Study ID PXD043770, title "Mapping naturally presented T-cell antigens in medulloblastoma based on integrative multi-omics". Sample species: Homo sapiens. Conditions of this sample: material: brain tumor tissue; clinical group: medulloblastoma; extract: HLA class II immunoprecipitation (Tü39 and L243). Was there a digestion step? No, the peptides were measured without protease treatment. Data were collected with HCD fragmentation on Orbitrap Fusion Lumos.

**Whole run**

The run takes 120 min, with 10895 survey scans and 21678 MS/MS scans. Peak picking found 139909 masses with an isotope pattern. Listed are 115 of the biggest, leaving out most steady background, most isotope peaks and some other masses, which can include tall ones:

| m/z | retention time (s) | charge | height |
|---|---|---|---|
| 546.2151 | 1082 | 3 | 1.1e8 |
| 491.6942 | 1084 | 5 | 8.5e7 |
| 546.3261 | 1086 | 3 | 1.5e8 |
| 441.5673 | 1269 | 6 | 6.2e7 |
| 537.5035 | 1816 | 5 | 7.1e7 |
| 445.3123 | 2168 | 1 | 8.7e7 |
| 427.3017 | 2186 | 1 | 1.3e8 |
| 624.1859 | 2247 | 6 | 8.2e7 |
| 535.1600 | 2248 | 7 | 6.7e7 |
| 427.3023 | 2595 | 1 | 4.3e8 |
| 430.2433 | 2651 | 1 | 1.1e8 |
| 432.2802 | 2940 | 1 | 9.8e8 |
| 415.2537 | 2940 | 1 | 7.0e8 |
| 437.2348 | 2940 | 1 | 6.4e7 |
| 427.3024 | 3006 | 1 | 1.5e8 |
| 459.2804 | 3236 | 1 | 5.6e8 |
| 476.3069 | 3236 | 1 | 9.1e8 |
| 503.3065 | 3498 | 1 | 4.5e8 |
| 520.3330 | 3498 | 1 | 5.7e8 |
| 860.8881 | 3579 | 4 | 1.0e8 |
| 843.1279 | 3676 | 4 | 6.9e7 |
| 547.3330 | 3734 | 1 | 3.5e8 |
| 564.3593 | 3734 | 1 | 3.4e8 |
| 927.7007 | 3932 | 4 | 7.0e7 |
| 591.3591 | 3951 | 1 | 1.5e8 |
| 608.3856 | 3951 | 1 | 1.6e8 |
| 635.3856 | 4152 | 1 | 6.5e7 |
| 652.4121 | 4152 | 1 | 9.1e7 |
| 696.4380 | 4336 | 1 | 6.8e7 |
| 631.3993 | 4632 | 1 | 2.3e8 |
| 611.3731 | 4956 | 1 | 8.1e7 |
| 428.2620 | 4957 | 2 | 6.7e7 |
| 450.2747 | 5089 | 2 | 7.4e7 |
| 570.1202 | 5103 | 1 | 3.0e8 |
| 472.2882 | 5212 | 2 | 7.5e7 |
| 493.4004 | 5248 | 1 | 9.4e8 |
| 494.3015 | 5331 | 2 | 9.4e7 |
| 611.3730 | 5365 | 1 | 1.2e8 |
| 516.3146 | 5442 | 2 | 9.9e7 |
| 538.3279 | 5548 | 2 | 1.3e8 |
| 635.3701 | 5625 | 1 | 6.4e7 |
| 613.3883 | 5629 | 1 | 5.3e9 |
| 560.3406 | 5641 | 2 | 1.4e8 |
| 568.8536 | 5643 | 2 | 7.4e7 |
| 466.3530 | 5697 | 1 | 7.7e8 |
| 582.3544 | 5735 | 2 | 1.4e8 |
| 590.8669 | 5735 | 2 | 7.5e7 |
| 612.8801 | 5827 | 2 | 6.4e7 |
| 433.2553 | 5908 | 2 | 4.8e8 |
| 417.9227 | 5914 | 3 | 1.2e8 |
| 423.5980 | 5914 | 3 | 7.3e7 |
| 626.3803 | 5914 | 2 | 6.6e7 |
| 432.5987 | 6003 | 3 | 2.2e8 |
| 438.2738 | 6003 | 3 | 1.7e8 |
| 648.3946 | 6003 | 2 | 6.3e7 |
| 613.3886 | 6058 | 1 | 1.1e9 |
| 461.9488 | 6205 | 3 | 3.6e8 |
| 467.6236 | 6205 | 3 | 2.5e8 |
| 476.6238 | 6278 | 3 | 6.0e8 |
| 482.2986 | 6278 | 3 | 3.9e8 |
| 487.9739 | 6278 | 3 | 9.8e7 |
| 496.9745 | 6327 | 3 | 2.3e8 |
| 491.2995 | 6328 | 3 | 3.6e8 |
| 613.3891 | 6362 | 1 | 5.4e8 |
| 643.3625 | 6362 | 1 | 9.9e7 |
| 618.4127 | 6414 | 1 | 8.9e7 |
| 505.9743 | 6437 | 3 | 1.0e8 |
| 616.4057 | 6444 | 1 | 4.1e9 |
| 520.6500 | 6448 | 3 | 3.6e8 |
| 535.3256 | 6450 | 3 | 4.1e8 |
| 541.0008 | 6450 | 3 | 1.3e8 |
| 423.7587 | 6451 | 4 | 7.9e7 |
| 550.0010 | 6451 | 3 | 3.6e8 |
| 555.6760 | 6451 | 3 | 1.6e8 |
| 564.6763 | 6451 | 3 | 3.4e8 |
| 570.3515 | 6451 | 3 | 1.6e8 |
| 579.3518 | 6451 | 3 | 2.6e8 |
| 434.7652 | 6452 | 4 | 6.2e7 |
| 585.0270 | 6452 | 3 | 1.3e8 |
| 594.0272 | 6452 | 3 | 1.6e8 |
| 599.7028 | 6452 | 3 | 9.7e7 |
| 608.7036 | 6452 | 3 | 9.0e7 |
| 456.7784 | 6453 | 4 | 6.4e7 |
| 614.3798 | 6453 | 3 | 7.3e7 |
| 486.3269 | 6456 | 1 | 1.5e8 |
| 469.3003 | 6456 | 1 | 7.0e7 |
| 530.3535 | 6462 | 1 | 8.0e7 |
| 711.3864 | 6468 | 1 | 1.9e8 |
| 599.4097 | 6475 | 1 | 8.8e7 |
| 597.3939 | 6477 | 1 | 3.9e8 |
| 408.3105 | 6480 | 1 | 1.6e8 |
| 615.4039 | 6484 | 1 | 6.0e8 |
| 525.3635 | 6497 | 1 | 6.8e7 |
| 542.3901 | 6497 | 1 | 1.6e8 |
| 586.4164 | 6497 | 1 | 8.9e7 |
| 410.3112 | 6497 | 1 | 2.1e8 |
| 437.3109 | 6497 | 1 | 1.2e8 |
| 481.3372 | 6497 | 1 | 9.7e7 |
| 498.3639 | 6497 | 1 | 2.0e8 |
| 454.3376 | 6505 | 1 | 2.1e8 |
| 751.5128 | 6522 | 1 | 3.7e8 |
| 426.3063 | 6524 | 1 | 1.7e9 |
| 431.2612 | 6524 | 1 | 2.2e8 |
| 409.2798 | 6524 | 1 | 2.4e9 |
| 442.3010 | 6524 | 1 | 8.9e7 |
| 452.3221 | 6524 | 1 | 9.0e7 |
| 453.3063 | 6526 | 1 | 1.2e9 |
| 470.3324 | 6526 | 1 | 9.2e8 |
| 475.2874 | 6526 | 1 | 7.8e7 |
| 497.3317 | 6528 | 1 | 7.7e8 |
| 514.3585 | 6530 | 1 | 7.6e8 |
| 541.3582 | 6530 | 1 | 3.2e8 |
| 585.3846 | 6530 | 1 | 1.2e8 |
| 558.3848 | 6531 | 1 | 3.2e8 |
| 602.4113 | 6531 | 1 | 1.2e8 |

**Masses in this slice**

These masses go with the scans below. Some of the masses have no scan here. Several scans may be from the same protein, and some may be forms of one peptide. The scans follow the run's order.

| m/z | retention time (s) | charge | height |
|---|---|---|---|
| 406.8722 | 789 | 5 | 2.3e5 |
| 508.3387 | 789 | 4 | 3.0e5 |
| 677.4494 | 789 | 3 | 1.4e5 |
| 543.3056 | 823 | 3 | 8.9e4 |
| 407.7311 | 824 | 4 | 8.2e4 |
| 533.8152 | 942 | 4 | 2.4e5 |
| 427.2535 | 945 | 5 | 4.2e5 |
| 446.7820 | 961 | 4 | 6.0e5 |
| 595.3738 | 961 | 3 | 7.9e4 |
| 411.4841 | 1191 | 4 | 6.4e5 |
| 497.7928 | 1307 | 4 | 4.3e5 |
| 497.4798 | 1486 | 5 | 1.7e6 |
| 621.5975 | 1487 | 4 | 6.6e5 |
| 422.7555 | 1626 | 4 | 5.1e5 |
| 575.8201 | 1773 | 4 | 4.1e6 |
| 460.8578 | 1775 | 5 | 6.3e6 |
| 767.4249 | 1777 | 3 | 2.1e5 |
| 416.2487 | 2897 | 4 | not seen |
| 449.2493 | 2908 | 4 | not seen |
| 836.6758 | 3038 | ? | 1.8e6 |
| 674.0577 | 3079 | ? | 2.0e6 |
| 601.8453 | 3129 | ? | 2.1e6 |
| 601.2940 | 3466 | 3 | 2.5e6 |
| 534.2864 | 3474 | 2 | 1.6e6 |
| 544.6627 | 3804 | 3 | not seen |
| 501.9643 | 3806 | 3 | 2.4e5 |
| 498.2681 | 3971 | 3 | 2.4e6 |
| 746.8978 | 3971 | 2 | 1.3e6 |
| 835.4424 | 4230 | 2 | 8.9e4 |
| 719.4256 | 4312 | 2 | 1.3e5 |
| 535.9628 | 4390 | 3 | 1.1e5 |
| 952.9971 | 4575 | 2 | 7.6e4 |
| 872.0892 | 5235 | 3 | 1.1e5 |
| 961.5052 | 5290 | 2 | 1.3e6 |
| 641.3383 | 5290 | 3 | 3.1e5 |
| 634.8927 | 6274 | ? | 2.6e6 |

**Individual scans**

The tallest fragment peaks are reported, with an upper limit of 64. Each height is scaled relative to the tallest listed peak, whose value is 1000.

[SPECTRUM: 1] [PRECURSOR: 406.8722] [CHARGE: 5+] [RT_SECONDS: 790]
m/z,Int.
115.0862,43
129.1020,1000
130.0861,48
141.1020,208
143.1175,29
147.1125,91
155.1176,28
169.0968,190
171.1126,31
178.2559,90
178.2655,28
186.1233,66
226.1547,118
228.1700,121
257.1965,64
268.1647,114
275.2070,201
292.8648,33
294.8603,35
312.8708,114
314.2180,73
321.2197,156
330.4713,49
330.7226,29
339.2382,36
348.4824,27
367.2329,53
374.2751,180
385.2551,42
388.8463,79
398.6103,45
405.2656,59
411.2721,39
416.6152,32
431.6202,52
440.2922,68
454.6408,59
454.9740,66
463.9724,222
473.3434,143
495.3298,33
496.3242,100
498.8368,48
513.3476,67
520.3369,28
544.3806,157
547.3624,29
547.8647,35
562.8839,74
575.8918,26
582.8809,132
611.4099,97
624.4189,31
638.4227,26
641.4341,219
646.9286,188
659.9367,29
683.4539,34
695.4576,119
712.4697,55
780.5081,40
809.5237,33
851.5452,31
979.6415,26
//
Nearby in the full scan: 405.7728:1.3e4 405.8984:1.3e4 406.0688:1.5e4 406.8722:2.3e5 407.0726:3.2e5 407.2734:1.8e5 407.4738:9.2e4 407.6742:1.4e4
Interpretation: PKGKKAKGKKVAPAPAVVKK - near certain, 99%
From: Large ribosomal subunit protein eL8 (RPL7A, P62424)
Matched peaks:
y1-H2O	129.1020
b14+++	463.9724
y6	641.4341
int AP-CO	141.1020
y2	275.2070
int AP	169.0968
y13++	646.9286
y3	374.2751
y5	544.3806
y6++	321.2197
y4	473.3434
int KV	228.1700
b14++	695.4576
b2	226.1547
int VAP	268.1647
b15+++	496.3242
b12++	611.4099
y1	147.1125
int KGK	314.2180
b13+++	440.2922
int KG	186.1233
y2-H2O	257.1965
y8++	405.2656
y7	712.4697
int PAVV	367.2329
y13+++	431.6202
y1-NH3	130.0861
int GKKA	385.2551
b4	411.2721
int PAVVK	495.3298
y8	809.5237
int VA	171.1126
b13++	659.9367
int VA-CO	143.1175
b11++	575.8918

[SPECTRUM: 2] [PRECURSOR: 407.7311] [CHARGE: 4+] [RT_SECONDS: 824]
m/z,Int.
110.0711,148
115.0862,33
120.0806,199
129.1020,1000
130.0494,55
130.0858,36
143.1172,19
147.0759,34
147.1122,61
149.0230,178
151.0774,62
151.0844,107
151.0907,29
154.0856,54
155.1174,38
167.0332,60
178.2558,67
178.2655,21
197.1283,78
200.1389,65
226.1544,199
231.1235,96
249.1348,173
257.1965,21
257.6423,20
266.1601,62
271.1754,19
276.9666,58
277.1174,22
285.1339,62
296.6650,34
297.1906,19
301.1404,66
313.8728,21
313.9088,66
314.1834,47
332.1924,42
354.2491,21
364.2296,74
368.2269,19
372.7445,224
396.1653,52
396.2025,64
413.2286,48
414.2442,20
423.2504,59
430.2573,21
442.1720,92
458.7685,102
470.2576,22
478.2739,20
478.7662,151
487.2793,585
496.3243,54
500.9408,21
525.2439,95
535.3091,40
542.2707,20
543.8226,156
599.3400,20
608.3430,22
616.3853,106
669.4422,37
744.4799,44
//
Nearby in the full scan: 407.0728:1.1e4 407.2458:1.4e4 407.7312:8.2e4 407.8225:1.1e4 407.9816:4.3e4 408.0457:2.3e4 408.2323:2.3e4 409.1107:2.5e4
Interpretation: KHFELGGDKKRKGQ - near certain, 99%
From: Large ribosomal subunit protein eL42 (RPL36A, P83881) (or a close relative)
Matched peaks:
y9++	487.2793
y6++	372.7445
F immonium	120.0806
b2-NH3	249.1348
y10++	543.8226
y9-NH3++	478.7662
H immonium	110.0711
y5	616.3853
y8++	458.7685
b4-NH3	525.2439
y6-NH3++	364.2296
b3-NH3	396.2025
int HF	285.1339
b2	266.1601
y1-NH3	130.0494
b3	413.2286
y3-H2O	314.1834
y6	744.4799
y3	332.1924
y10-NH3++	535.3091
y1	147.0759
y11++	608.3430
int FE	277.1174
int KK	257.1965
y7++	430.2573
y11-H2O++	599.3400
y9-H2O++	478.2739
b4	542.2707

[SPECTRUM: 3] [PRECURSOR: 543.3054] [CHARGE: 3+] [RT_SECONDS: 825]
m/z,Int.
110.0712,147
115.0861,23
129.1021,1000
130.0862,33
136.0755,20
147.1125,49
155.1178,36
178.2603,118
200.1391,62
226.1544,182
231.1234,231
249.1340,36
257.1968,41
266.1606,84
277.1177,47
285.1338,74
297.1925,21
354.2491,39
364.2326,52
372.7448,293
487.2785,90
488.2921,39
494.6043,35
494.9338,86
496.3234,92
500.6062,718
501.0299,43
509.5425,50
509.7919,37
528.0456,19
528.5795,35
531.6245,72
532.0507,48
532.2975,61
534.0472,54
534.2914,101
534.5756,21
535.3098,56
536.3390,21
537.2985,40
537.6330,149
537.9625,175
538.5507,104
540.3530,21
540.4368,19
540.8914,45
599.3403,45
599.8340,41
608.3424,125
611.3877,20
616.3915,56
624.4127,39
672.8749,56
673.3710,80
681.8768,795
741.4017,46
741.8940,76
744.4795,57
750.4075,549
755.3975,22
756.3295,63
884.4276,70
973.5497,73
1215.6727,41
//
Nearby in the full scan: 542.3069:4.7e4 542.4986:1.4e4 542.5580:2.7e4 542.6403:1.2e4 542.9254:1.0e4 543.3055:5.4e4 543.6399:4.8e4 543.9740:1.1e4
The same neutral mass as scan 2, at another charge and at about the same time. The peaks in common include that scan's b2, y5, y6, y6++, y9++ and y11++.
Interpretation: KHFELGGDKKRKGQ - near certain, 99%
From: Large ribosomal subunit protein eL42 (RPL36A, P83881) (or a close relative)
Matched peaks:
y12++	681.8768
y13+++	500.6062
y13++	750.4075
y6++	372.7448
prec-NH3+++ 13C	537.9625
prec-NH3+++	537.6330
H immonium	110.0712
y11++	608.3424
y9++	487.2785
b2	266.1606
y12-NH3++	673.3710
y13-NH3++	741.8940
int HF	285.1338
y9	973.5497
b8	884.4276
y6	744.4795
y10-NH3++	535.3098
y12-H2O++	672.8749
y5	616.3915
y6-NH3++	364.2326
int FE	277.1177
y13-H2O++	741.4017
y11-H2O++	599.3403
y11	1215.6727
int KK	257.1968
y11-NH3++	599.8340
prec-H2O+++	537.2985
y4	488.2921
b2-NH3	249.1340

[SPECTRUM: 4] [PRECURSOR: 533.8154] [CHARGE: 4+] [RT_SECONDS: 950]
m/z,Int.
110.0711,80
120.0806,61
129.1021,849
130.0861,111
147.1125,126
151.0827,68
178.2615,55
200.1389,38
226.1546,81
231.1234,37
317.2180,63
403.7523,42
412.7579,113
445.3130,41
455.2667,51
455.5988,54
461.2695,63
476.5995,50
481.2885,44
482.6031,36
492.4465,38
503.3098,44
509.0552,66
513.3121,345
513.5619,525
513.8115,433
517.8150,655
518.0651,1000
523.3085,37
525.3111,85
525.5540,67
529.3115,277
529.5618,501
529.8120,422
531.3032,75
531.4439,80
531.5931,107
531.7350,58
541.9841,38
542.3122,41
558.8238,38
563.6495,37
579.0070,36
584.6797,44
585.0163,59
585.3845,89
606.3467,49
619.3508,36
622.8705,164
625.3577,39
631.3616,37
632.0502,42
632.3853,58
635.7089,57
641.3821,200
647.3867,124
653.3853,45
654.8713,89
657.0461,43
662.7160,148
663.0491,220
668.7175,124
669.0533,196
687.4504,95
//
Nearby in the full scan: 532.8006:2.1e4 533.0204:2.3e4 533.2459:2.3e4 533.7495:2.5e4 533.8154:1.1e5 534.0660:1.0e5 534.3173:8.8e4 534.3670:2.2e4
Interpretation: FLRNM[Oxidation]RFAKKHNKKGLK - very likely, 90%
From: Large ribosomal subunit protein eL29 (RPL29, P47914)
Matched peaks:
prec-CH4SO++++ 13C	518.0651
y1-H2O	129.1021
prec-CH4SO++++	517.8150
prec-NH3++++	529.5618
prec-NH3++++ 13C	529.8120
prec-H2O++++	529.3115
b16+++ 13C	663.0491
b16+++	662.7160
y1	147.1125
y7++	412.7579
y1-NH3	130.0861
y6	687.4504
b10++	654.8713
H immonium	110.0711
b4	531.3032
y3	317.2180
F immonium	120.0806
a4	503.3098
y4	445.3130
b11+++	482.6031

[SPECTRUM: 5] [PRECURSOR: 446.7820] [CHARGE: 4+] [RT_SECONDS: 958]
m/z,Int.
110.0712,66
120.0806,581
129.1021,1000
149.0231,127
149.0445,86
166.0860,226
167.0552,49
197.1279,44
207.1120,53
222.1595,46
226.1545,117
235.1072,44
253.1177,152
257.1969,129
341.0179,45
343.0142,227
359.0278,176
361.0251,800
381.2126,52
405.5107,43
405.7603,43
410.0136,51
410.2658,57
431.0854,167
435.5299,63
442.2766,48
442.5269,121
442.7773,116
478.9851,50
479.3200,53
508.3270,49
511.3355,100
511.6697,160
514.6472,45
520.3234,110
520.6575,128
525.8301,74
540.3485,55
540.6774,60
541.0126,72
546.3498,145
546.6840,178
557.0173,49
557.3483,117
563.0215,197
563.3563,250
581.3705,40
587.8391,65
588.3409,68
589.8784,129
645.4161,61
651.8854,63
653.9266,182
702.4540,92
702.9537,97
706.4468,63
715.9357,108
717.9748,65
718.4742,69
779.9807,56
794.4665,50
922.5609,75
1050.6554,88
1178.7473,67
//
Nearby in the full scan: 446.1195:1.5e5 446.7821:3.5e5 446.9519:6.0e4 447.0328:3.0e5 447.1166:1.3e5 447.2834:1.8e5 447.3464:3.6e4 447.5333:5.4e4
Interpretation: PKKKKKRFSFKKSF - near certain, 99%
From: Myristoylated alanine-rich C-kinase substrate (MARCKS, P29966)
Matched peaks:
F immonium	120.0806
y13+++ 13C	563.3563
y1	166.0860
y13+++	563.0215
b12+++ 13C	511.6697
y2	253.1177
y12+++ 13C	520.6575
prec-NH3++++	442.5269
b2	226.1545
prec-NH3++++ 13C	442.7773
y12+++	520.3234
y11++	715.9357
b12+++	511.3355
b11++ 13C	702.9537
b11++	702.4540
y9++ 13C	588.3409
y9++	587.8391
y10++	651.8854
y12++	779.9807
b13+++	540.3485
y3	381.2126
prec-H2O++++	442.2766
y2-H2O	235.1072

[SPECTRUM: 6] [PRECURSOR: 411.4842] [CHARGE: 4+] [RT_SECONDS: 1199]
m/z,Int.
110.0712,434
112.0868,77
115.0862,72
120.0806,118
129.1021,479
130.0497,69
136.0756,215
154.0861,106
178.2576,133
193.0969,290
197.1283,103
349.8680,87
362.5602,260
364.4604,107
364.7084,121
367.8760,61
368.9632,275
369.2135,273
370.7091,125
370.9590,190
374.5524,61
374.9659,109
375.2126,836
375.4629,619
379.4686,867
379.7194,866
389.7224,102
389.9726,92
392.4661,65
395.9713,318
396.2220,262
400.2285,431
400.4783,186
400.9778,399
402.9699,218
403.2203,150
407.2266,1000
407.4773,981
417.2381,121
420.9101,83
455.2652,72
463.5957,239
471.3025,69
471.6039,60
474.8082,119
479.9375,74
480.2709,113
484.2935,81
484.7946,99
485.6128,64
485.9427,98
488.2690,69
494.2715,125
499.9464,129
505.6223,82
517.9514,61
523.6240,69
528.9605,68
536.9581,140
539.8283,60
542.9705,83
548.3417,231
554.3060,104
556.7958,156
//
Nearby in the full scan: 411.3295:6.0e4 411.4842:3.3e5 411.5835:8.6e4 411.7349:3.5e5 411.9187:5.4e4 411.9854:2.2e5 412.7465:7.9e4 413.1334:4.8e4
Interpretation: GYRPRFRRGPPRQ - toss-up, 60% or none of these - toss-up, 40%
From: Y-box-binding protein 1 (YBX1, P67809), if the peptide is right
Matched peaks:
prec-NH3++++	407.2266
prec-NH3++++ 13C	407.4773
y3	400.2285
a2	193.0969
Y immonium	136.0756
F immonium	120.0806
y5	554.3060
R-NH3 immonium	112.0868
y1-NH3	130.0497

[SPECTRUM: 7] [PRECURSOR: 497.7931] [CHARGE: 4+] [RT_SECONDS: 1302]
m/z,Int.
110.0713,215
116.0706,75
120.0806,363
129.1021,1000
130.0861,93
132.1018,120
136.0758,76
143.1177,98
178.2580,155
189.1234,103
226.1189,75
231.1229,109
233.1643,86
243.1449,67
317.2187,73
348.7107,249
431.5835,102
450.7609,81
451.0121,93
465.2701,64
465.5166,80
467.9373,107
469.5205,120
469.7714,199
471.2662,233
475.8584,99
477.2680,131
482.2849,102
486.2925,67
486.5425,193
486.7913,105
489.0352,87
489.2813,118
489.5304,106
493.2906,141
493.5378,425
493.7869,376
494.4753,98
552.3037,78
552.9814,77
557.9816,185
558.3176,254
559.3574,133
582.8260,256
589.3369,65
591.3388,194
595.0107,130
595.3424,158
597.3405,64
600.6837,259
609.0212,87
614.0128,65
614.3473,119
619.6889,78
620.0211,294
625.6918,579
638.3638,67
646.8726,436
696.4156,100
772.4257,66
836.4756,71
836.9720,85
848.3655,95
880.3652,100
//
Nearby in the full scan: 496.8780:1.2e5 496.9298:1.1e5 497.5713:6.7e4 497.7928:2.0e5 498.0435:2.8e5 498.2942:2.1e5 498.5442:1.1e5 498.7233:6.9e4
Interpretation: FLRNMRFAKKHNKKGL - very likely, 90%
From: Large ribosomal subunit protein eL29 (RPL29, P47914)
Matched peaks:
b10++	646.8726
prec-NH3++++	493.5378
prec-NH3++++ 13C	493.7869
F immonium	120.0806
b14+++	600.6837
b9++	582.8260
b13+++ 13C	558.3176
y6++	348.7107
H immonium	110.0713
b13+++	557.9816
prec-H2O++++	493.2906
y5	559.3574
b11+++	477.2680
y1	132.1018
y2	189.1234
b10+++	431.5835
y6	696.4156
a2	233.1643
b13++ 13C	836.9720
b15+++	619.6889
y3	317.2187
b13++	836.4756
b10-NH3++	638.3638
b12++	772.4257

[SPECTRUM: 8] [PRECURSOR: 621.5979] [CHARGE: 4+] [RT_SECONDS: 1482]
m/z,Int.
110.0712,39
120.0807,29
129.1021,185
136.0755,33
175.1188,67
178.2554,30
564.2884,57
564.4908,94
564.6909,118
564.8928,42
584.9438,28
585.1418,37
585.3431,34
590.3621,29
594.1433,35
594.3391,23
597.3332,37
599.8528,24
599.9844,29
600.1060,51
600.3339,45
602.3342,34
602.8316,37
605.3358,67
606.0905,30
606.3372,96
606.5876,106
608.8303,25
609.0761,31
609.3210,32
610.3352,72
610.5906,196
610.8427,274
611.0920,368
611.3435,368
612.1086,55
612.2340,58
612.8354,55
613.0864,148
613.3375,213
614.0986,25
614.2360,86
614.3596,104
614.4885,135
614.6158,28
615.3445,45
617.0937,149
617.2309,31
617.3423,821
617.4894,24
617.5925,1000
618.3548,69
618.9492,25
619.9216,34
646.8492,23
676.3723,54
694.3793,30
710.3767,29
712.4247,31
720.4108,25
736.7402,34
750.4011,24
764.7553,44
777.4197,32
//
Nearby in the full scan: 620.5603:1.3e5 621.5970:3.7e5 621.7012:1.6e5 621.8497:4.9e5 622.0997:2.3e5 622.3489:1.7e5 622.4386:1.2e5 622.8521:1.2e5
Interpretation: VQRLTYRRRLSYNTASNKTR - very likely, 90%
From: Large ribosomal subunit protein eL34 (RPL34, P49207)
Matched peaks:
prec-NH3++++ 13C	617.5925
prec-NH3++++	617.3423
prec-H2O++++	617.0937
y5	605.3358
y1	175.1188
y6	676.3723
b18+++	736.7402
Y immonium	136.0755
y7	777.4197

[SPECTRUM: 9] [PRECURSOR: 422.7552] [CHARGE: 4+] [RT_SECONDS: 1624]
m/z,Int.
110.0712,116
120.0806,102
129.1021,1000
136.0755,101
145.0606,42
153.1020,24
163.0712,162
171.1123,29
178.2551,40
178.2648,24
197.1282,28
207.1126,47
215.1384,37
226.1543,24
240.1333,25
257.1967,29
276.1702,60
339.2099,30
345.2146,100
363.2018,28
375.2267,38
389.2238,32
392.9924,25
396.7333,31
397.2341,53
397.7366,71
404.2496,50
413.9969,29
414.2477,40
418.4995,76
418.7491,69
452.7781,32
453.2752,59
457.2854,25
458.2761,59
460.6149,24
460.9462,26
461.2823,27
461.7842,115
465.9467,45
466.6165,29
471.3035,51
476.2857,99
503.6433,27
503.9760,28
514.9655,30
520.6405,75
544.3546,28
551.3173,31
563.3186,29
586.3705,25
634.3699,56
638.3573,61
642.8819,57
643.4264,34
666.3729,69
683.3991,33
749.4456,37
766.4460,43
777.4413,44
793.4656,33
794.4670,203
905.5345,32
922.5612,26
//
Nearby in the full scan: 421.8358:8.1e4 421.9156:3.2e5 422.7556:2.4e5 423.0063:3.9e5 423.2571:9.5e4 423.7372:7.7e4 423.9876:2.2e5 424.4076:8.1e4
Interpretation: KKRFSFKKSFKLSG - near certain, 99%
From: Myristoylated alanine-rich C-kinase substrate (MARCKS, P29966)
Matched peaks:
b2++	129.1021
b6	794.4670
y2	163.0712
b7++	461.7842
F immonium	120.0806
int SFKL	476.2857
prec-NH3++++	418.4995
y13+++	520.6405
b6++	397.7366
prec-NH3++++ 13C	418.7491
int FK	276.1702
b7-NH3++	453.2752
b10++	642.8819
b10-NH3++	634.3699
y4	404.2496
b6-NH3	777.4413
y7	766.4460
y2-H2O	145.0606
b7-H2O++	452.7781
b7-NH3	905.5345
b6-NH3++	389.2238
y5	551.3173
b2	257.1967
int SFK	363.2018
b7	922.5612

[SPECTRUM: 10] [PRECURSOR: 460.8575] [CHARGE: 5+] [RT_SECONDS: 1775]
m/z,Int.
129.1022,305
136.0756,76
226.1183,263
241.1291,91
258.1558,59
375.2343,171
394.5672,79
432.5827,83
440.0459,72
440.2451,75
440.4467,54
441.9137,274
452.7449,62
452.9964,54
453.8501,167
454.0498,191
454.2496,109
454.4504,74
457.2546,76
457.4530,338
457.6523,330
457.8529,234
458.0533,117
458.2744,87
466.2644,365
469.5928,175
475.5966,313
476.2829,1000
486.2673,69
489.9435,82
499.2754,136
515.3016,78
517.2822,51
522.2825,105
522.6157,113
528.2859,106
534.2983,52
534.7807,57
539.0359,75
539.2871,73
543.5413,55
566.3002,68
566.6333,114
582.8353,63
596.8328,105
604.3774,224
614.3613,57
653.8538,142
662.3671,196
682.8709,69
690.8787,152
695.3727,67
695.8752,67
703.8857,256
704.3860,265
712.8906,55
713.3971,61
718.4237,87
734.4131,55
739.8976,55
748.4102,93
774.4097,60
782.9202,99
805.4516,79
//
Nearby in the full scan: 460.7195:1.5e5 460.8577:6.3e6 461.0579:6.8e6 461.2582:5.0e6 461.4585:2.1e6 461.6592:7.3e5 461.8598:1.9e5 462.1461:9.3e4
Interpretation: LTYRRRLSYNTASNKTRLS - very likely, 90%
From: Large ribosomal subunit protein eL34 (RPL34, P49207)
Matched peaks:
y4	476.2829
prec-NH3^5	457.4530
prec-NH3^5 13C	457.6523
b11+++	475.5966
b10+++	441.9137
b11-H2O++ 13C	704.3860
b11-H2O++	703.8857
prec-NH3^5 13C2	457.8529
y5	604.3774
b10++	662.3671
y3	375.2343
b10-NH3++	653.8538
b12+++	499.2754
prec-NH3^5 13C3	458.0533
b14+++ 13C	566.6333
b13+++	528.2859
b9-NH3++	596.8328
b13-H2O++	782.9202
b12++	748.4102
y4-H2O	458.2744
y6	718.4237
y7	805.4516
b8-NH3++	515.3016
prec-H2O^5	457.2546
Y immonium	136.0756
b14+++	566.3002
b11++ 13C	713.3971
int TR	258.1558
b11++	712.8906
b12-NH3++	739.8976
b4	534.2983

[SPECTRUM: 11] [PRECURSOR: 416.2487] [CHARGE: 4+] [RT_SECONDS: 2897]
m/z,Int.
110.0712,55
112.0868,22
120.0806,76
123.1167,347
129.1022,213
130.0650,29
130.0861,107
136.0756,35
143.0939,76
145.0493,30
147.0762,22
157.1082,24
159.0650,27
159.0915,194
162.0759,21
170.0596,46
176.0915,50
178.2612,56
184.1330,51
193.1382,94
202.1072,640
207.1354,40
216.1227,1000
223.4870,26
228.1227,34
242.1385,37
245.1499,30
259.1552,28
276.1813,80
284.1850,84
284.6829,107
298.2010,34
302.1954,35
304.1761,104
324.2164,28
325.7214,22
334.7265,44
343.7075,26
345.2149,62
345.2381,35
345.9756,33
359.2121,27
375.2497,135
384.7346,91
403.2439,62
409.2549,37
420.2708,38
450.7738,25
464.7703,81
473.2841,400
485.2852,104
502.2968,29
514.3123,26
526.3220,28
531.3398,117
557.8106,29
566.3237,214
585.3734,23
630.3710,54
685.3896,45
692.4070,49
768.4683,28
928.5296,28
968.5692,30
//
Interpretation: RFVKWPRYIRLQ - near certain, 99%
From: Large ribosomal subunit protein eL8 (RPL7A, P62424)
Matched peaks:
y7++	473.2841
y8++	566.3237
W immonium	159.0915
a3	375.2497
b4	531.3398
b2	304.1761
y7-NH3++	464.7703
a2	276.1813
F immonium	120.0806
b3	403.2439
y9++	630.3710
y5	692.4070
Y immonium	136.0756
y8-NH3++	557.8106
y7-NH3	928.5296
b5++	359.2121
b4-NH3	514.3123
R-NH3 immonium	112.0868
y1	147.0762

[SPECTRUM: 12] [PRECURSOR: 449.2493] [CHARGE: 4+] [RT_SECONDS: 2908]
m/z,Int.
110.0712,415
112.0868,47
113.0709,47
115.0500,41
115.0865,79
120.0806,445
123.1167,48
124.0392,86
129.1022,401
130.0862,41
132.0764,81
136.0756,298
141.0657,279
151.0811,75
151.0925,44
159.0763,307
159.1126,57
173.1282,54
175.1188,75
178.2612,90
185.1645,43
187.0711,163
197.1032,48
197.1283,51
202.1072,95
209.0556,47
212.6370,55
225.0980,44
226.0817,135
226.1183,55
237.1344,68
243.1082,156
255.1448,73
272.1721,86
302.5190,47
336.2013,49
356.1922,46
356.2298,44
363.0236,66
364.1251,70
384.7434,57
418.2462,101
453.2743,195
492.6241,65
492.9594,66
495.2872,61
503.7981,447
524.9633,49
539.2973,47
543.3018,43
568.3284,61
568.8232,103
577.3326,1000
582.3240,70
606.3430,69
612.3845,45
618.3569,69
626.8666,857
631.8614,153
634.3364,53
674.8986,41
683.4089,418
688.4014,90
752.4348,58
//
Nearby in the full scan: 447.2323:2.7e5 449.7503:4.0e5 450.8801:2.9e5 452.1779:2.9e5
Interpretation: GENQIVFTHRINIPR - near certain, 99%
From: Tenascin (TNC, P24821)
Matched peaks:
y9++	577.3326
y10++	626.8666
y8++	503.7981
F immonium	120.0806
y11++	683.4089
H immonium	110.0712
a2	159.0763
y7++	453.2743
b2	187.0711
int NQ	243.1082
y9-NH3++	568.8232
y10+++	418.2462
y2	272.1721
y1	175.1188
y2-NH3	255.1448
y10-NH3++	618.3569
y9-H2O++	568.3284
y8-NH3++	495.2872
y6++	384.7434
y8+++	336.2013
R-NH3 immonium	112.0868
y7+++	302.5190
int NQI	356.1922
y5	612.3845
y11-NH3++	674.8986

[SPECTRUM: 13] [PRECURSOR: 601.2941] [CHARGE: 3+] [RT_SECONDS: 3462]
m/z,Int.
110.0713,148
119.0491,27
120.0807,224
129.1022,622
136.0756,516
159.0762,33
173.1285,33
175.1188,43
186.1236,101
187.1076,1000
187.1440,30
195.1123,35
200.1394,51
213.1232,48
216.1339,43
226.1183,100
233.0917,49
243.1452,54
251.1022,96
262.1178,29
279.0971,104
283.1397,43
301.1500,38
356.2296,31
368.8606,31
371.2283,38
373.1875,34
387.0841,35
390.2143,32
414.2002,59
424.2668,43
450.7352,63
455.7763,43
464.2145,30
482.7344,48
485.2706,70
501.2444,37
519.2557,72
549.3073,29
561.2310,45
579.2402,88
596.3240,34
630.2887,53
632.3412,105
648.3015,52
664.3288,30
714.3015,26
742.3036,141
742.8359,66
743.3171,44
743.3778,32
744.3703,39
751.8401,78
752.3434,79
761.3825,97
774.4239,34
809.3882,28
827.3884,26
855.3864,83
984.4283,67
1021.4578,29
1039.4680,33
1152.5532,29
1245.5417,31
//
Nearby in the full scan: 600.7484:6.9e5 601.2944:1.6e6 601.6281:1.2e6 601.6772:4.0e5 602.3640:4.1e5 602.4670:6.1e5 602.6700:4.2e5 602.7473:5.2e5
Interpretation: YDGKDYIEFNKEIPA - near certain, 99%
From: Zinc-alpha-2-glycoprotein (AZGP1, P25311)
Matched peaks:
y2	187.1076
Y immonium	136.0756
F immonium	120.0807
b6	742.3036
b2	279.0971
int GK	186.1236
a2	251.1022
b5	579.2402
b7	855.3864
b12++ 13C	752.3434
b12++	751.8401
int EFNK	519.2557
int NKEI	485.2706
b8	984.4283
b12-H2O++	742.8359
int NK	243.1452
b5-H2O	561.2310
int DGK	301.1500
int KEI	371.2283
int FNK	390.2143
b10	1245.5417
b4	464.2145
int FN	262.1178
a7	827.3884

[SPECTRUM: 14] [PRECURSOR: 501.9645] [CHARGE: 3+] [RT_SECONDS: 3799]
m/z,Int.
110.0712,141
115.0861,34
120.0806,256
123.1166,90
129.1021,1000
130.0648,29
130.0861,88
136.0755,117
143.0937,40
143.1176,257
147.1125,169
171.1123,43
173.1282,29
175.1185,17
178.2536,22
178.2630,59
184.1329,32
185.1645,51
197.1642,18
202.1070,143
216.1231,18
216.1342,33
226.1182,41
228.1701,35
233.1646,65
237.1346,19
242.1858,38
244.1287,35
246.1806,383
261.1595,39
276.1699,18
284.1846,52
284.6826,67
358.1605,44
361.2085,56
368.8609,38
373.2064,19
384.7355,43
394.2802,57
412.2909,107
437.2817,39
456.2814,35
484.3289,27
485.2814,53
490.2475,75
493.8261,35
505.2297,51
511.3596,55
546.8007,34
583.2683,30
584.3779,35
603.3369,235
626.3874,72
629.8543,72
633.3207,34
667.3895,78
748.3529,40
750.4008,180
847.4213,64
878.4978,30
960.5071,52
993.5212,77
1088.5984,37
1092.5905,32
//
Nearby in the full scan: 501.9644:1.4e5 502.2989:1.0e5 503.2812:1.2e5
Interpretation: GLKLVDKFLEDVK - near certain, 99%
From: Alpha-1-antitrypsin (SERPINA1, P01009)
Matched peaks:
y1-H2O	129.1021
y2	246.1806
a2	143.1176
F immonium	120.0806
y5	603.3369
y6	750.4008
y1	147.1125
b4	412.2909
y1-NH3	130.0861
y11++	667.3895
y8	993.5212
y4	490.2475
b11++	629.8543
b6	626.3874
int FL-CO	233.1646
b4-H2O	394.2802
y3	361.2085
b5	511.3596
int FLED	505.2297
int LED	358.1605
b2	171.1123
int FL	261.1595
int LK	242.1858
y2-H2O	228.1701
int DK	244.1287
int KLVD	456.2814
y9++	546.8007
int DK-CO	216.1342
y9	1092.5905
y7	878.4978
int KF	276.1699

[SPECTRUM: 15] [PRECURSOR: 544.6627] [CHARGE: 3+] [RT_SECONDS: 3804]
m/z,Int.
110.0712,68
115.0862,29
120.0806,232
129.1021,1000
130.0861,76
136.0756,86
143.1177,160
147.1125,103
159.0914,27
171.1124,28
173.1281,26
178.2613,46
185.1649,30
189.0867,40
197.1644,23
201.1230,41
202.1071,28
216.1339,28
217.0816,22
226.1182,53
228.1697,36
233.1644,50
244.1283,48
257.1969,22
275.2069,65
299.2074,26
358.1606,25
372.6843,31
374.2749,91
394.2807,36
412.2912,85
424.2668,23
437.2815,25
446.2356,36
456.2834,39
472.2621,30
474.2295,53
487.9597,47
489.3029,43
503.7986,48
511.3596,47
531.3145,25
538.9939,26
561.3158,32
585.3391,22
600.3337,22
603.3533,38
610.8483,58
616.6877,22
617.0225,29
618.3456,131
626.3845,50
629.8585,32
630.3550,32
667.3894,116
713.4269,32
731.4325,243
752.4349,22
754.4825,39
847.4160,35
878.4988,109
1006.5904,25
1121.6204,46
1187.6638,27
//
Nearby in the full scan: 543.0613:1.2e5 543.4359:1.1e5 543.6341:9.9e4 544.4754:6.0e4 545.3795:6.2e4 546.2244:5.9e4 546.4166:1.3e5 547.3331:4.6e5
Against scan 14, the neutral mass is about 128.09 Da heavier. Recurring here: scan 14's b2, b4, b5, b6, b11++ and y1. Shifted by that mass: scan 14's y2 to 374.2749 (y3 here), y3 to 489.3029 (y4 here), y4 to 618.3456 (y5 here), y5 to 731.4325 (y6 here), y6 to 878.4988 (y7 here).
Interpretation: GLKLVDKFLEDVKK - near certain, 99%
From: Alpha-1-antitrypsin (SERPINA1, P01009)
Matched peaks:
y1-H2O	129.1021
y6	731.4325
F immonium	120.0806
a2	143.1177
y5	618.3456
y11++	667.3894
y7	878.4988
y1	147.1125
y3	374.2749
b4	412.2912
y1-NH3	130.0861
y2	275.2069
y10++	610.8483
b6	626.3845
int DK	244.1283
y8++	503.7986
y12+++	487.9597
b5	511.3596
y9	1121.6204
y4	489.3029
b7	754.4825
int KLVD	456.2834
int VK	228.1697
b4-H2O	394.2807
b11++ 13C	630.3550
b11++	629.8585
y9++	561.3158
b2	171.1124
int DK-CO	216.1339
b3	299.2074
int LED	358.1606
y8	1006.5904
y2-H2O	257.1969
y5-H2O	600.3337

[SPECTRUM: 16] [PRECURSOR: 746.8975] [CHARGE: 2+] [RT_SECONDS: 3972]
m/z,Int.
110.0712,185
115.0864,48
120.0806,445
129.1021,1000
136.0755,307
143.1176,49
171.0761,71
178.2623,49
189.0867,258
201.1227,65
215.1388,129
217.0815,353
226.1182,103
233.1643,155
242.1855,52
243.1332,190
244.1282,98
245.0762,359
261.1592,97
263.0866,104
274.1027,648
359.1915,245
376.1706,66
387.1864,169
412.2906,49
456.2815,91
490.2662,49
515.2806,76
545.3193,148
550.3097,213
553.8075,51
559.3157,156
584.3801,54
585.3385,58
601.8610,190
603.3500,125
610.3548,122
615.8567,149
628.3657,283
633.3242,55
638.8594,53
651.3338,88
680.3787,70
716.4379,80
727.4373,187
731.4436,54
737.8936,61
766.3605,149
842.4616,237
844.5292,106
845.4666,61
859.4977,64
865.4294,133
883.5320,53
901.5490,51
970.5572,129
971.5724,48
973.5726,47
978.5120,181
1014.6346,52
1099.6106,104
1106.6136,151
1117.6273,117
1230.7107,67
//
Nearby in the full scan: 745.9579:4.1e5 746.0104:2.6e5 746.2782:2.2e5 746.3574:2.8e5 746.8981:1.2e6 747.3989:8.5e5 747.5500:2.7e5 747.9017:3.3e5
Interpretation: SEGLKLVDKFLED - near certain, 99%
From: Alpha-1-antitrypsin (SERPINA1, P01009)
Matched peaks:
b3	274.1027
F immonium	120.0806
y2-H2O	245.0762
b2	217.0815
b6	628.3657
a2	189.0867
a4	359.1915
b8	842.4616
b10-H2O++	550.3097
int LE	243.1332
b7	727.4373
y8	978.5120
b4	387.1864
b10++	559.3157
int FL-CO	233.1643
y9	1106.6136
b11++	615.8567
y6	766.3605
y7	865.4294
int LE-CO	215.1388
b9	970.5572
y10++	610.3548
b10	1117.6273
b10-H2O	1099.6106
y2	263.0866
int DK	244.1282
int FL	261.1592
int KLVD	456.2815
y5	651.3338
b5	515.2806
b12++	680.3787
b11	1230.7107
y3	376.1706
prec-H2O++	737.8936
y5-H2O	633.3242
y11++	638.8594
int LK	242.1855
y9++	553.8075
int GLKL	412.2906
int VDKF	490.2662

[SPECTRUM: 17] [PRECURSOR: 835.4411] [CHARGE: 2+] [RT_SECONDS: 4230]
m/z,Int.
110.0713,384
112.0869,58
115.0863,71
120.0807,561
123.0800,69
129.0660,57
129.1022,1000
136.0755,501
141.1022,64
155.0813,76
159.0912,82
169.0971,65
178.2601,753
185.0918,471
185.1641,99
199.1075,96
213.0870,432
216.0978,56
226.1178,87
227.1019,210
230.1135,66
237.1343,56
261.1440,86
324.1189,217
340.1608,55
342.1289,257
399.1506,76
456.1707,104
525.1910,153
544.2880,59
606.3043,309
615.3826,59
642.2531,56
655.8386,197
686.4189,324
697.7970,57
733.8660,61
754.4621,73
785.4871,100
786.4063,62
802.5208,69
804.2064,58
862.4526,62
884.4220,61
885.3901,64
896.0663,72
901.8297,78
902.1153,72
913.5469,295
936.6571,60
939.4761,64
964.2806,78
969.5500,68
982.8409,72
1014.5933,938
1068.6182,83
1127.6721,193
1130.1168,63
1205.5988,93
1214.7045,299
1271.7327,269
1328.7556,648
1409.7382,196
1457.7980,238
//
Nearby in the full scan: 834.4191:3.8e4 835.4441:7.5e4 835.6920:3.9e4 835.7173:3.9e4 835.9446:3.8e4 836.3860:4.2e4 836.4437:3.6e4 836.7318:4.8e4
Interpretation: DPEGGSITQVARVVIE - near certain, 99%
From: Spondin-1 (SPON1, Q9HCB6)
Matched peaks:
y9	1014.5933
y13	1328.7556
a2	185.0918
b2	213.0870
y6	686.4189
b12++	606.3043
y11	1214.7045
y8	913.5469
y12	1271.7327
b3	342.1289
y14	1457.7980
b3-H2O	324.1189
int PE	227.1019
b13++	655.8386
b14	1409.7382
y10	1127.6721
b6-H2O	525.1910
b5	456.1707
y7	785.4871
int PE-CO	199.1075
y2	261.1440
b4	399.1506
int TQ	230.1135
b9	885.3901
y5	615.3826
R-NH3 immonium	112.0869

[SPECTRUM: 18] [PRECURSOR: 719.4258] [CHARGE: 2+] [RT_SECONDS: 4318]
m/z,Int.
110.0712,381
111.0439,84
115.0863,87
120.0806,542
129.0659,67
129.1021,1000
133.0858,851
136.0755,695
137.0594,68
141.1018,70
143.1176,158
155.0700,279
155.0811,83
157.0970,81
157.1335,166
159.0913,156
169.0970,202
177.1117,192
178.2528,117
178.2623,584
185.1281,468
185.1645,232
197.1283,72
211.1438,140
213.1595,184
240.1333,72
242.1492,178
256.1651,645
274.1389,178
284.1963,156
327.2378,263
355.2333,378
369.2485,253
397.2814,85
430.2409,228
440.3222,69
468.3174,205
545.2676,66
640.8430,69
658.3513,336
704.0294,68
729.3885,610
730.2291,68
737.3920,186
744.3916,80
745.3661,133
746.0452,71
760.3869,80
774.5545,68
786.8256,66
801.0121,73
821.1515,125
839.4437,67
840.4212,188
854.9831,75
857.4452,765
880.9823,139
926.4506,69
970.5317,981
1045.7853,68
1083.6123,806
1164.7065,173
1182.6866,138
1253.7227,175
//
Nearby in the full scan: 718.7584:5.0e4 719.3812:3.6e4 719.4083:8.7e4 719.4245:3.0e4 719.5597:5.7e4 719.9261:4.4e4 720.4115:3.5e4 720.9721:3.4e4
Interpretation: LAAVLLQALDRPAS - near certain, 99%
From: Neurosecretory protein VGF (VGF, O15240)
Matched peaks:
y9	970.5317
y10	1083.6123
y8	857.4452
b3	256.1651
y7	729.3885
b2	185.1281
b4	355.2333
y6	658.3513
a4	327.2378
int VL-CO	185.1645
y4	430.2409
b5	468.3174
int PA	169.0970
y8-NH3	840.4212
int VL	213.1595
int LQ	242.1492
y3	274.1389
y12	1253.7227
b11	1164.7065
a2	157.1335
int AVL	284.1963
y11	1182.6866
int AVLL	397.2814
int PA-CO	141.1018
a5	440.3222
y8-H2O	839.4437
y5	545.2676

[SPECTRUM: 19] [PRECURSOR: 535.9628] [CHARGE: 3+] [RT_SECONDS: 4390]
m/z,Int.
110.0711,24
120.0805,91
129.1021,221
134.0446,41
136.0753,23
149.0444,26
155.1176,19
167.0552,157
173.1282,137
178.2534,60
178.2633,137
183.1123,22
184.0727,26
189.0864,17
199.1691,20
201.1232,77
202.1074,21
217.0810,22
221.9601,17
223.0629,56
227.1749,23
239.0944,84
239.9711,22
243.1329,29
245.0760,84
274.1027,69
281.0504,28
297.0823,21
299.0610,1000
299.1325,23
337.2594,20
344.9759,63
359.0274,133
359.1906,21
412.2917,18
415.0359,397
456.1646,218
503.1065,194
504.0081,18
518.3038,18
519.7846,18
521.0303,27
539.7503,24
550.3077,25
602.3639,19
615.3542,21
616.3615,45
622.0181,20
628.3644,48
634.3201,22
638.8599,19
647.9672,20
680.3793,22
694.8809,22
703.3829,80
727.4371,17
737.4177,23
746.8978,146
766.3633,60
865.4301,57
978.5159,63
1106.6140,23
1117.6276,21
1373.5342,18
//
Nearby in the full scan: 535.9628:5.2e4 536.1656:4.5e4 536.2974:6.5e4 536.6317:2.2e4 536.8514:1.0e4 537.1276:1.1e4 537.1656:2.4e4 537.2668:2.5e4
Relative to scan 16, this peptide measures about 113.09 Da heavier. The peaks in common include scan 16's y6, y7, y8, y9 and y11++. Moved by the same mass: scan 16's b5 to 628.3644 (b6 here).
Interpretation: LSEGLKLVDKFLED - near certain, 99%
From: Alpha-1-antitrypsin (SERPINA1, P01009)
Matched peaks:
y13++	746.8978
a2	173.1282
F immonium	120.0805
y2-H2O	245.0760
y12++	703.3829
b2	201.1232
int SEG	274.1027
y8	978.5159
y6	766.3633
y7	865.4301
b6	628.3644
y1	134.0446
y9	1106.6140
b2-H2O	183.1123
y11++	638.8599
int GLKL	412.2917

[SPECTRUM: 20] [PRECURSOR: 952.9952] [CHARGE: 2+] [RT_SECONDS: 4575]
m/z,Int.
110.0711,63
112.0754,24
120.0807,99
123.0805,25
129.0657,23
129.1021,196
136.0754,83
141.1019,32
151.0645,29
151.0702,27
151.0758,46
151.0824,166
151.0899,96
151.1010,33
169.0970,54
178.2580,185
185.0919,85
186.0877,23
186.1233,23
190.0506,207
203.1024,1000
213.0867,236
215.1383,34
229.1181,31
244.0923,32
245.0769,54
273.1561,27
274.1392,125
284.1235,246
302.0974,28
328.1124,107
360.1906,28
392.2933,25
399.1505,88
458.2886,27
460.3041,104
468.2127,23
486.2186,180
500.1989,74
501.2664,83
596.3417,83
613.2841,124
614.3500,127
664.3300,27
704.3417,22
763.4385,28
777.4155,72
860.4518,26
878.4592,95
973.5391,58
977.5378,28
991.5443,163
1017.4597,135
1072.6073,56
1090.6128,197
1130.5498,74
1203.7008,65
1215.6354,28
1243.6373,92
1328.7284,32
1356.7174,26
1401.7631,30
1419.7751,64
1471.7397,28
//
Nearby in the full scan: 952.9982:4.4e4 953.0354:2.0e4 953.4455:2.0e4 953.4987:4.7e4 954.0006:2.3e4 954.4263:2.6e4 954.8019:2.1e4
Interpretation: LDSGKLYTLVLTDPDAPS - near certain, 99%
From: Phosphatidylethanolamine-binding protein 1 (PEBP1, P30086)
Matched peaks:
y2	203.1024
int PDA	284.1235
int DP	213.0867
b10	1090.6128
y5	486.2186
b9	991.5443
b6	614.3500
y3	274.1392
int DPD	328.1124
b8	878.4592
int DPDA	399.1505
y2-H2O	185.0919
b6-H2O	596.3417
b5	501.2664
Y immonium	136.0754
b7	777.4155
b11	1203.7008
b13	1419.7751
b9-H2O	973.5391
b10-H2O	1072.6073
int AP	169.0970
int TL	215.1383
int AP-CO	141.1019
b2	229.1181
b13-H2O	1401.7631
int SGK	273.1561
b8-H2O	860.4518
y5-H2O	468.2127
int GK	186.1233

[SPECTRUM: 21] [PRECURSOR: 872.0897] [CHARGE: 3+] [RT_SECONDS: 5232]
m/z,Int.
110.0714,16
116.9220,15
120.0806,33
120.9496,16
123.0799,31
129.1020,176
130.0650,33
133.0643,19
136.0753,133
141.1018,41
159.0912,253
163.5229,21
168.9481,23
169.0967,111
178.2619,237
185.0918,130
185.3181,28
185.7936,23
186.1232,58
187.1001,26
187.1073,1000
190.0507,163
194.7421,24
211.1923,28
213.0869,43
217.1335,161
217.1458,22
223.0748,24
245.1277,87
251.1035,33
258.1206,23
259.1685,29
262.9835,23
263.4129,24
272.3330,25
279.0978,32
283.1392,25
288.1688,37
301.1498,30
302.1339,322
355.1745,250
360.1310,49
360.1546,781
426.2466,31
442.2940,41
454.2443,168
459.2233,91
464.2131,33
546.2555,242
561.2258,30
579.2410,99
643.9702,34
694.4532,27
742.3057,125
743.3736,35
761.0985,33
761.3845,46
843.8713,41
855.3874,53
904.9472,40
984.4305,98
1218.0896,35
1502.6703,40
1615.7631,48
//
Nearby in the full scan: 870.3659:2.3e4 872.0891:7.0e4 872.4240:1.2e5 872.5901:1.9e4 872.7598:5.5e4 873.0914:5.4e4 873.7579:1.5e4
Against scan 13, the neutral mass is about 812.39 Da heavier. Recurring here: that scan's b2, b4, b5, b6, b7, b8 and y2.
Interpretation: YDGKDYIEFNKEIPAWVPFDPA - near certain, 99%
From: Zinc-alpha-2-glycoprotein (AZGP1, P25311)
Matched peaks:
y2	187.1073
int PFD	360.1546
y3	302.1339
W immonium	159.0912
int PAW	355.1745
y5	546.2555
int PAWV	454.2443
int PF-CO	217.1335
Y immonium	136.0753
int DP-CO	185.0918
b6	742.3057
y2-H2O	169.0967
b5	579.2410
b8	984.4305
int VPFD	459.2233
int PF	245.1277
int GK	186.1232
b7	855.3874
b13	1615.7631
int DP	213.0869
b12	1502.6703
F immonium	120.0806
a2	251.1035
b4	464.2131
b2	279.0978
b5-H2O	561.2258
int DGK	301.1498

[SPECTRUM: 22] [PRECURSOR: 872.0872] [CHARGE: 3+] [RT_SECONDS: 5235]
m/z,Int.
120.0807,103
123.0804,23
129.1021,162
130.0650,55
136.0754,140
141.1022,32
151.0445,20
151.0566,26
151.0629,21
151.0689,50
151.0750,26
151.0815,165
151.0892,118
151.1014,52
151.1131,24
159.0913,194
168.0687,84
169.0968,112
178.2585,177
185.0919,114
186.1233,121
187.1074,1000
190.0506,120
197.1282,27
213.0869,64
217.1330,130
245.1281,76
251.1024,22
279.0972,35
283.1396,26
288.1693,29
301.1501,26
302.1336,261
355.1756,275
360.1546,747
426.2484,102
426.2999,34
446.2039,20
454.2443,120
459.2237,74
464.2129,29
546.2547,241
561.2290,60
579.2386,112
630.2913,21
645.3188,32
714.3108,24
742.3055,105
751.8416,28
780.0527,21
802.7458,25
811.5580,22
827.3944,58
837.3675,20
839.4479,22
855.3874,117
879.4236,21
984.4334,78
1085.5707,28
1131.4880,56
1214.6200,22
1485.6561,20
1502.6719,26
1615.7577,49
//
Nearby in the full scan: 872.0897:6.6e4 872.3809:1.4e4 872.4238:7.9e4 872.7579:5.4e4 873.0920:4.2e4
Same precursor as scan 21 and at about the same time. Shared peaks include that scan's b6, b7, b8, b12, b13, y2, y3 and y5.
Interpretation: YDGKDYIEFNKEIPAWVPFDPA - near certain, 99%
From: Zinc-alpha-2-glycoprotein (AZGP1, P25311)
Matched peaks:
y2	187.1074
int PFD	360.1546
int PAW	355.1756
y3	302.1336
y5	546.2547
W immonium	159.0913
Y immonium	136.0754
int PF-CO	217.1330
int GK	186.1233
int PAWV	454.2443
b7	855.3874
int DP-CO	185.0919
y2-H2O	169.0968
b5	579.2386
b6	742.3055
F immonium	120.0807
b8	984.4334
int PF	245.1281
int VPFD	459.2237
int DP	213.0869
b5-H2O	561.2290
a7	827.3944
b9	1131.4880
b13	1615.7577
b2	279.0972
y6	645.3188
b4	464.2129
b12++	751.8416
int VP	197.1282
int DGK	301.1501
b12	1502.6719
a6	714.3108
a2	251.1024
b12-NH3	1485.6561
b7-H2O	837.3675
b4-H2O	446.2039

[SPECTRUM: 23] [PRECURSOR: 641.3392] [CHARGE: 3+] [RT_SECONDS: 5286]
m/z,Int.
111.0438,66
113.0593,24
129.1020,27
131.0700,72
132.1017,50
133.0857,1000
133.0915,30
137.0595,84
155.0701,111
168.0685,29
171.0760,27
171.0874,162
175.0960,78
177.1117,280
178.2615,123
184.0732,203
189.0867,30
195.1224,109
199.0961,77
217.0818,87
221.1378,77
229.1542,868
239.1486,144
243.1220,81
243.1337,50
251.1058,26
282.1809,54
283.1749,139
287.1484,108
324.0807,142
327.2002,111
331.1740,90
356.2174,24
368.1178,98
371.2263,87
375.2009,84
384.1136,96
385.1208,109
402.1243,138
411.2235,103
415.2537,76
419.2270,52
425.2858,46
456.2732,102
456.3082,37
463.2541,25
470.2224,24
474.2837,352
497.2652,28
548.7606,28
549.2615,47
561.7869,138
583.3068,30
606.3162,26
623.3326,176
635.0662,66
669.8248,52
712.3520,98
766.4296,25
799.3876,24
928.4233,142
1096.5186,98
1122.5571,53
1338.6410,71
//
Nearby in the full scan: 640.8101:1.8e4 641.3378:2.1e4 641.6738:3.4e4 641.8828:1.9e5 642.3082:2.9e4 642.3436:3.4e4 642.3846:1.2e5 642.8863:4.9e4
Interpretation: TDPEKEVEPALELLEPI - very likely, 90%
From: Rab GDP dissociation inhibitor alpha (GDI1, P31150)
Matched peaks:
y2	229.1542
b8	928.4233
int EPAL	411.2235
b10	1096.5186
int PEKEVE	712.3520
b2	217.0818
b12	1338.6410
int PAL	282.1809
b12++	669.8248
y1	132.1017
int PEKEV	583.3068
a2	189.0867
b10++	548.7606
int LEL	356.2174
b7	799.3876
int DPEK	470.2224

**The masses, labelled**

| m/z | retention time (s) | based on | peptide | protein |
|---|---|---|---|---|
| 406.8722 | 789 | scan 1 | PKGKKAKGKKVAPAPAVVKK | RPL7A |
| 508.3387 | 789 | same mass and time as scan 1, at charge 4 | PKGKKAKGKKVAPAPAVVKK | RPL7A |
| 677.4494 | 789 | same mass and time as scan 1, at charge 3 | PKGKKAKGKKVAPAPAVVKK | RPL7A |
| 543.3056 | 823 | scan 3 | KHFELGGDKKRKGQ | RPL36A (or a close relative) |
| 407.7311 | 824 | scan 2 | KHFELGGDKKRKGQ | RPL36A (or a close relative) |
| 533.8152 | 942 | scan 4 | FLRNM[Oxidation]RFAKKHNKKGLK | RPL29 |
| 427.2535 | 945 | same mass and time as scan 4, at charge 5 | FLRNM[Oxidation]RFAKKHNKKGLK | RPL29 |
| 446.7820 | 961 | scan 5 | PKKKKKRFSFKKSF | MARCKS |
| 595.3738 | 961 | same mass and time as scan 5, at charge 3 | PKKKKKRFSFKKSF | MARCKS |
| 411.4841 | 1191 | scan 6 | GYRPRFRRGPPRQ (uncertain) | YBX1, if the peptide is right |
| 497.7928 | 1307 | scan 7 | FLRNMRFAKKHNKKGL | RPL29 |
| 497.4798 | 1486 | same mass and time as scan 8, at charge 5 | VQRLTYRRRLSYNTASNKTR | RPL34 |
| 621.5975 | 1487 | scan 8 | VQRLTYRRRLSYNTASNKTR | RPL34 |
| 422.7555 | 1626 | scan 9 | KKRFSFKKSFKLSG | MARCKS |
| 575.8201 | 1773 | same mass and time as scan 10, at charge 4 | LTYRRRLSYNTASNKTRLS | RPL34 |
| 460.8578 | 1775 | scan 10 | LTYRRRLSYNTASNKTRLS | RPL34 |
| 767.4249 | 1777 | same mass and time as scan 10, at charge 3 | LTYRRRLSYNTASNKTRLS | RPL34 |
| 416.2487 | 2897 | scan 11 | RFVKWPRYIRLQ | RPL7A |
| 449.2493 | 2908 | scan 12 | GENQIVFTHRINIPR | TNC |
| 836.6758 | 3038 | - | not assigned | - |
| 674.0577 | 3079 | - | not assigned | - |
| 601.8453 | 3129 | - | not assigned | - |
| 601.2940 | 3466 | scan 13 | YDGKDYIEFNKEIPA | AZGP1 |
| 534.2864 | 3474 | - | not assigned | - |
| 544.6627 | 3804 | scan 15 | GLKLVDKFLEDVKK | SERPINA1 |
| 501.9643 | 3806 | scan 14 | GLKLVDKFLEDVK | SERPINA1 |
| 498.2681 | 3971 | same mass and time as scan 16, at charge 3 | SEGLKLVDKFLED | SERPINA1 |
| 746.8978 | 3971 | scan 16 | SEGLKLVDKFLED | SERPINA1 |
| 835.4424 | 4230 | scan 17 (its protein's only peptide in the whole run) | DPEGGSITQVARVVIE | SPON1 (rests on one peptide) |
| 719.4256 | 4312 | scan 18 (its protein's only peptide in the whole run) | LAAVLLQALDRPAS | VGF (rests on one peptide) |
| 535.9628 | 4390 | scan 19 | LSEGLKLVDKFLED | SERPINA1 |
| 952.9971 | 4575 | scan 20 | LDSGKLYTLVLTDPDAPS | PEBP1 |
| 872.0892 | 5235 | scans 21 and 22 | YDGKDYIEFNKEIPAWVPFDPA | AZGP1 |
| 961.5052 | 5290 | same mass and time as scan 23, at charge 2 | TDPEKEVEPALELLEPI | GDI1 |
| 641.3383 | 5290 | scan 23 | TDPEKEVEPALELLEPI | GDI1 |
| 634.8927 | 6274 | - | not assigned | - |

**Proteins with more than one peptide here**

- Scans 1 and 11: 2 peptides of Large ribosomal subunit protein eL8 (RPL7A, P62424). These scans cover residues 2-21 and 53-64 of its 266 residues.
- Scans 4 and 7: 2 peptides of Large ribosomal subunit protein eL29 (RPL29, P47914). These scans cover residues 39-55 of its 159 residues.
- Scans 5 and 9: 2 peptides of Myristoylated alanine-rich C-kinase substrate (MARCKS, P29966). These scans cover residues 151-168 of its 332 residues.
- Scans 8 and 10: 2 peptides of Large ribosomal subunit protein eL34 (RPL34, P49207). These scans cover residues 2-23 of its 117 residues.
- Scans 13, 21 and 22: 2 peptides of Zinc-alpha-2-glycoprotein (AZGP1, P25311). These scans cover residues 139-160 of its 298 residues.
- Scans 14, 15, 16 and 19: 4 peptides of Alpha-1-antitrypsin (SERPINA1, P01009). These scans cover residues 144-160 of its 418 residues.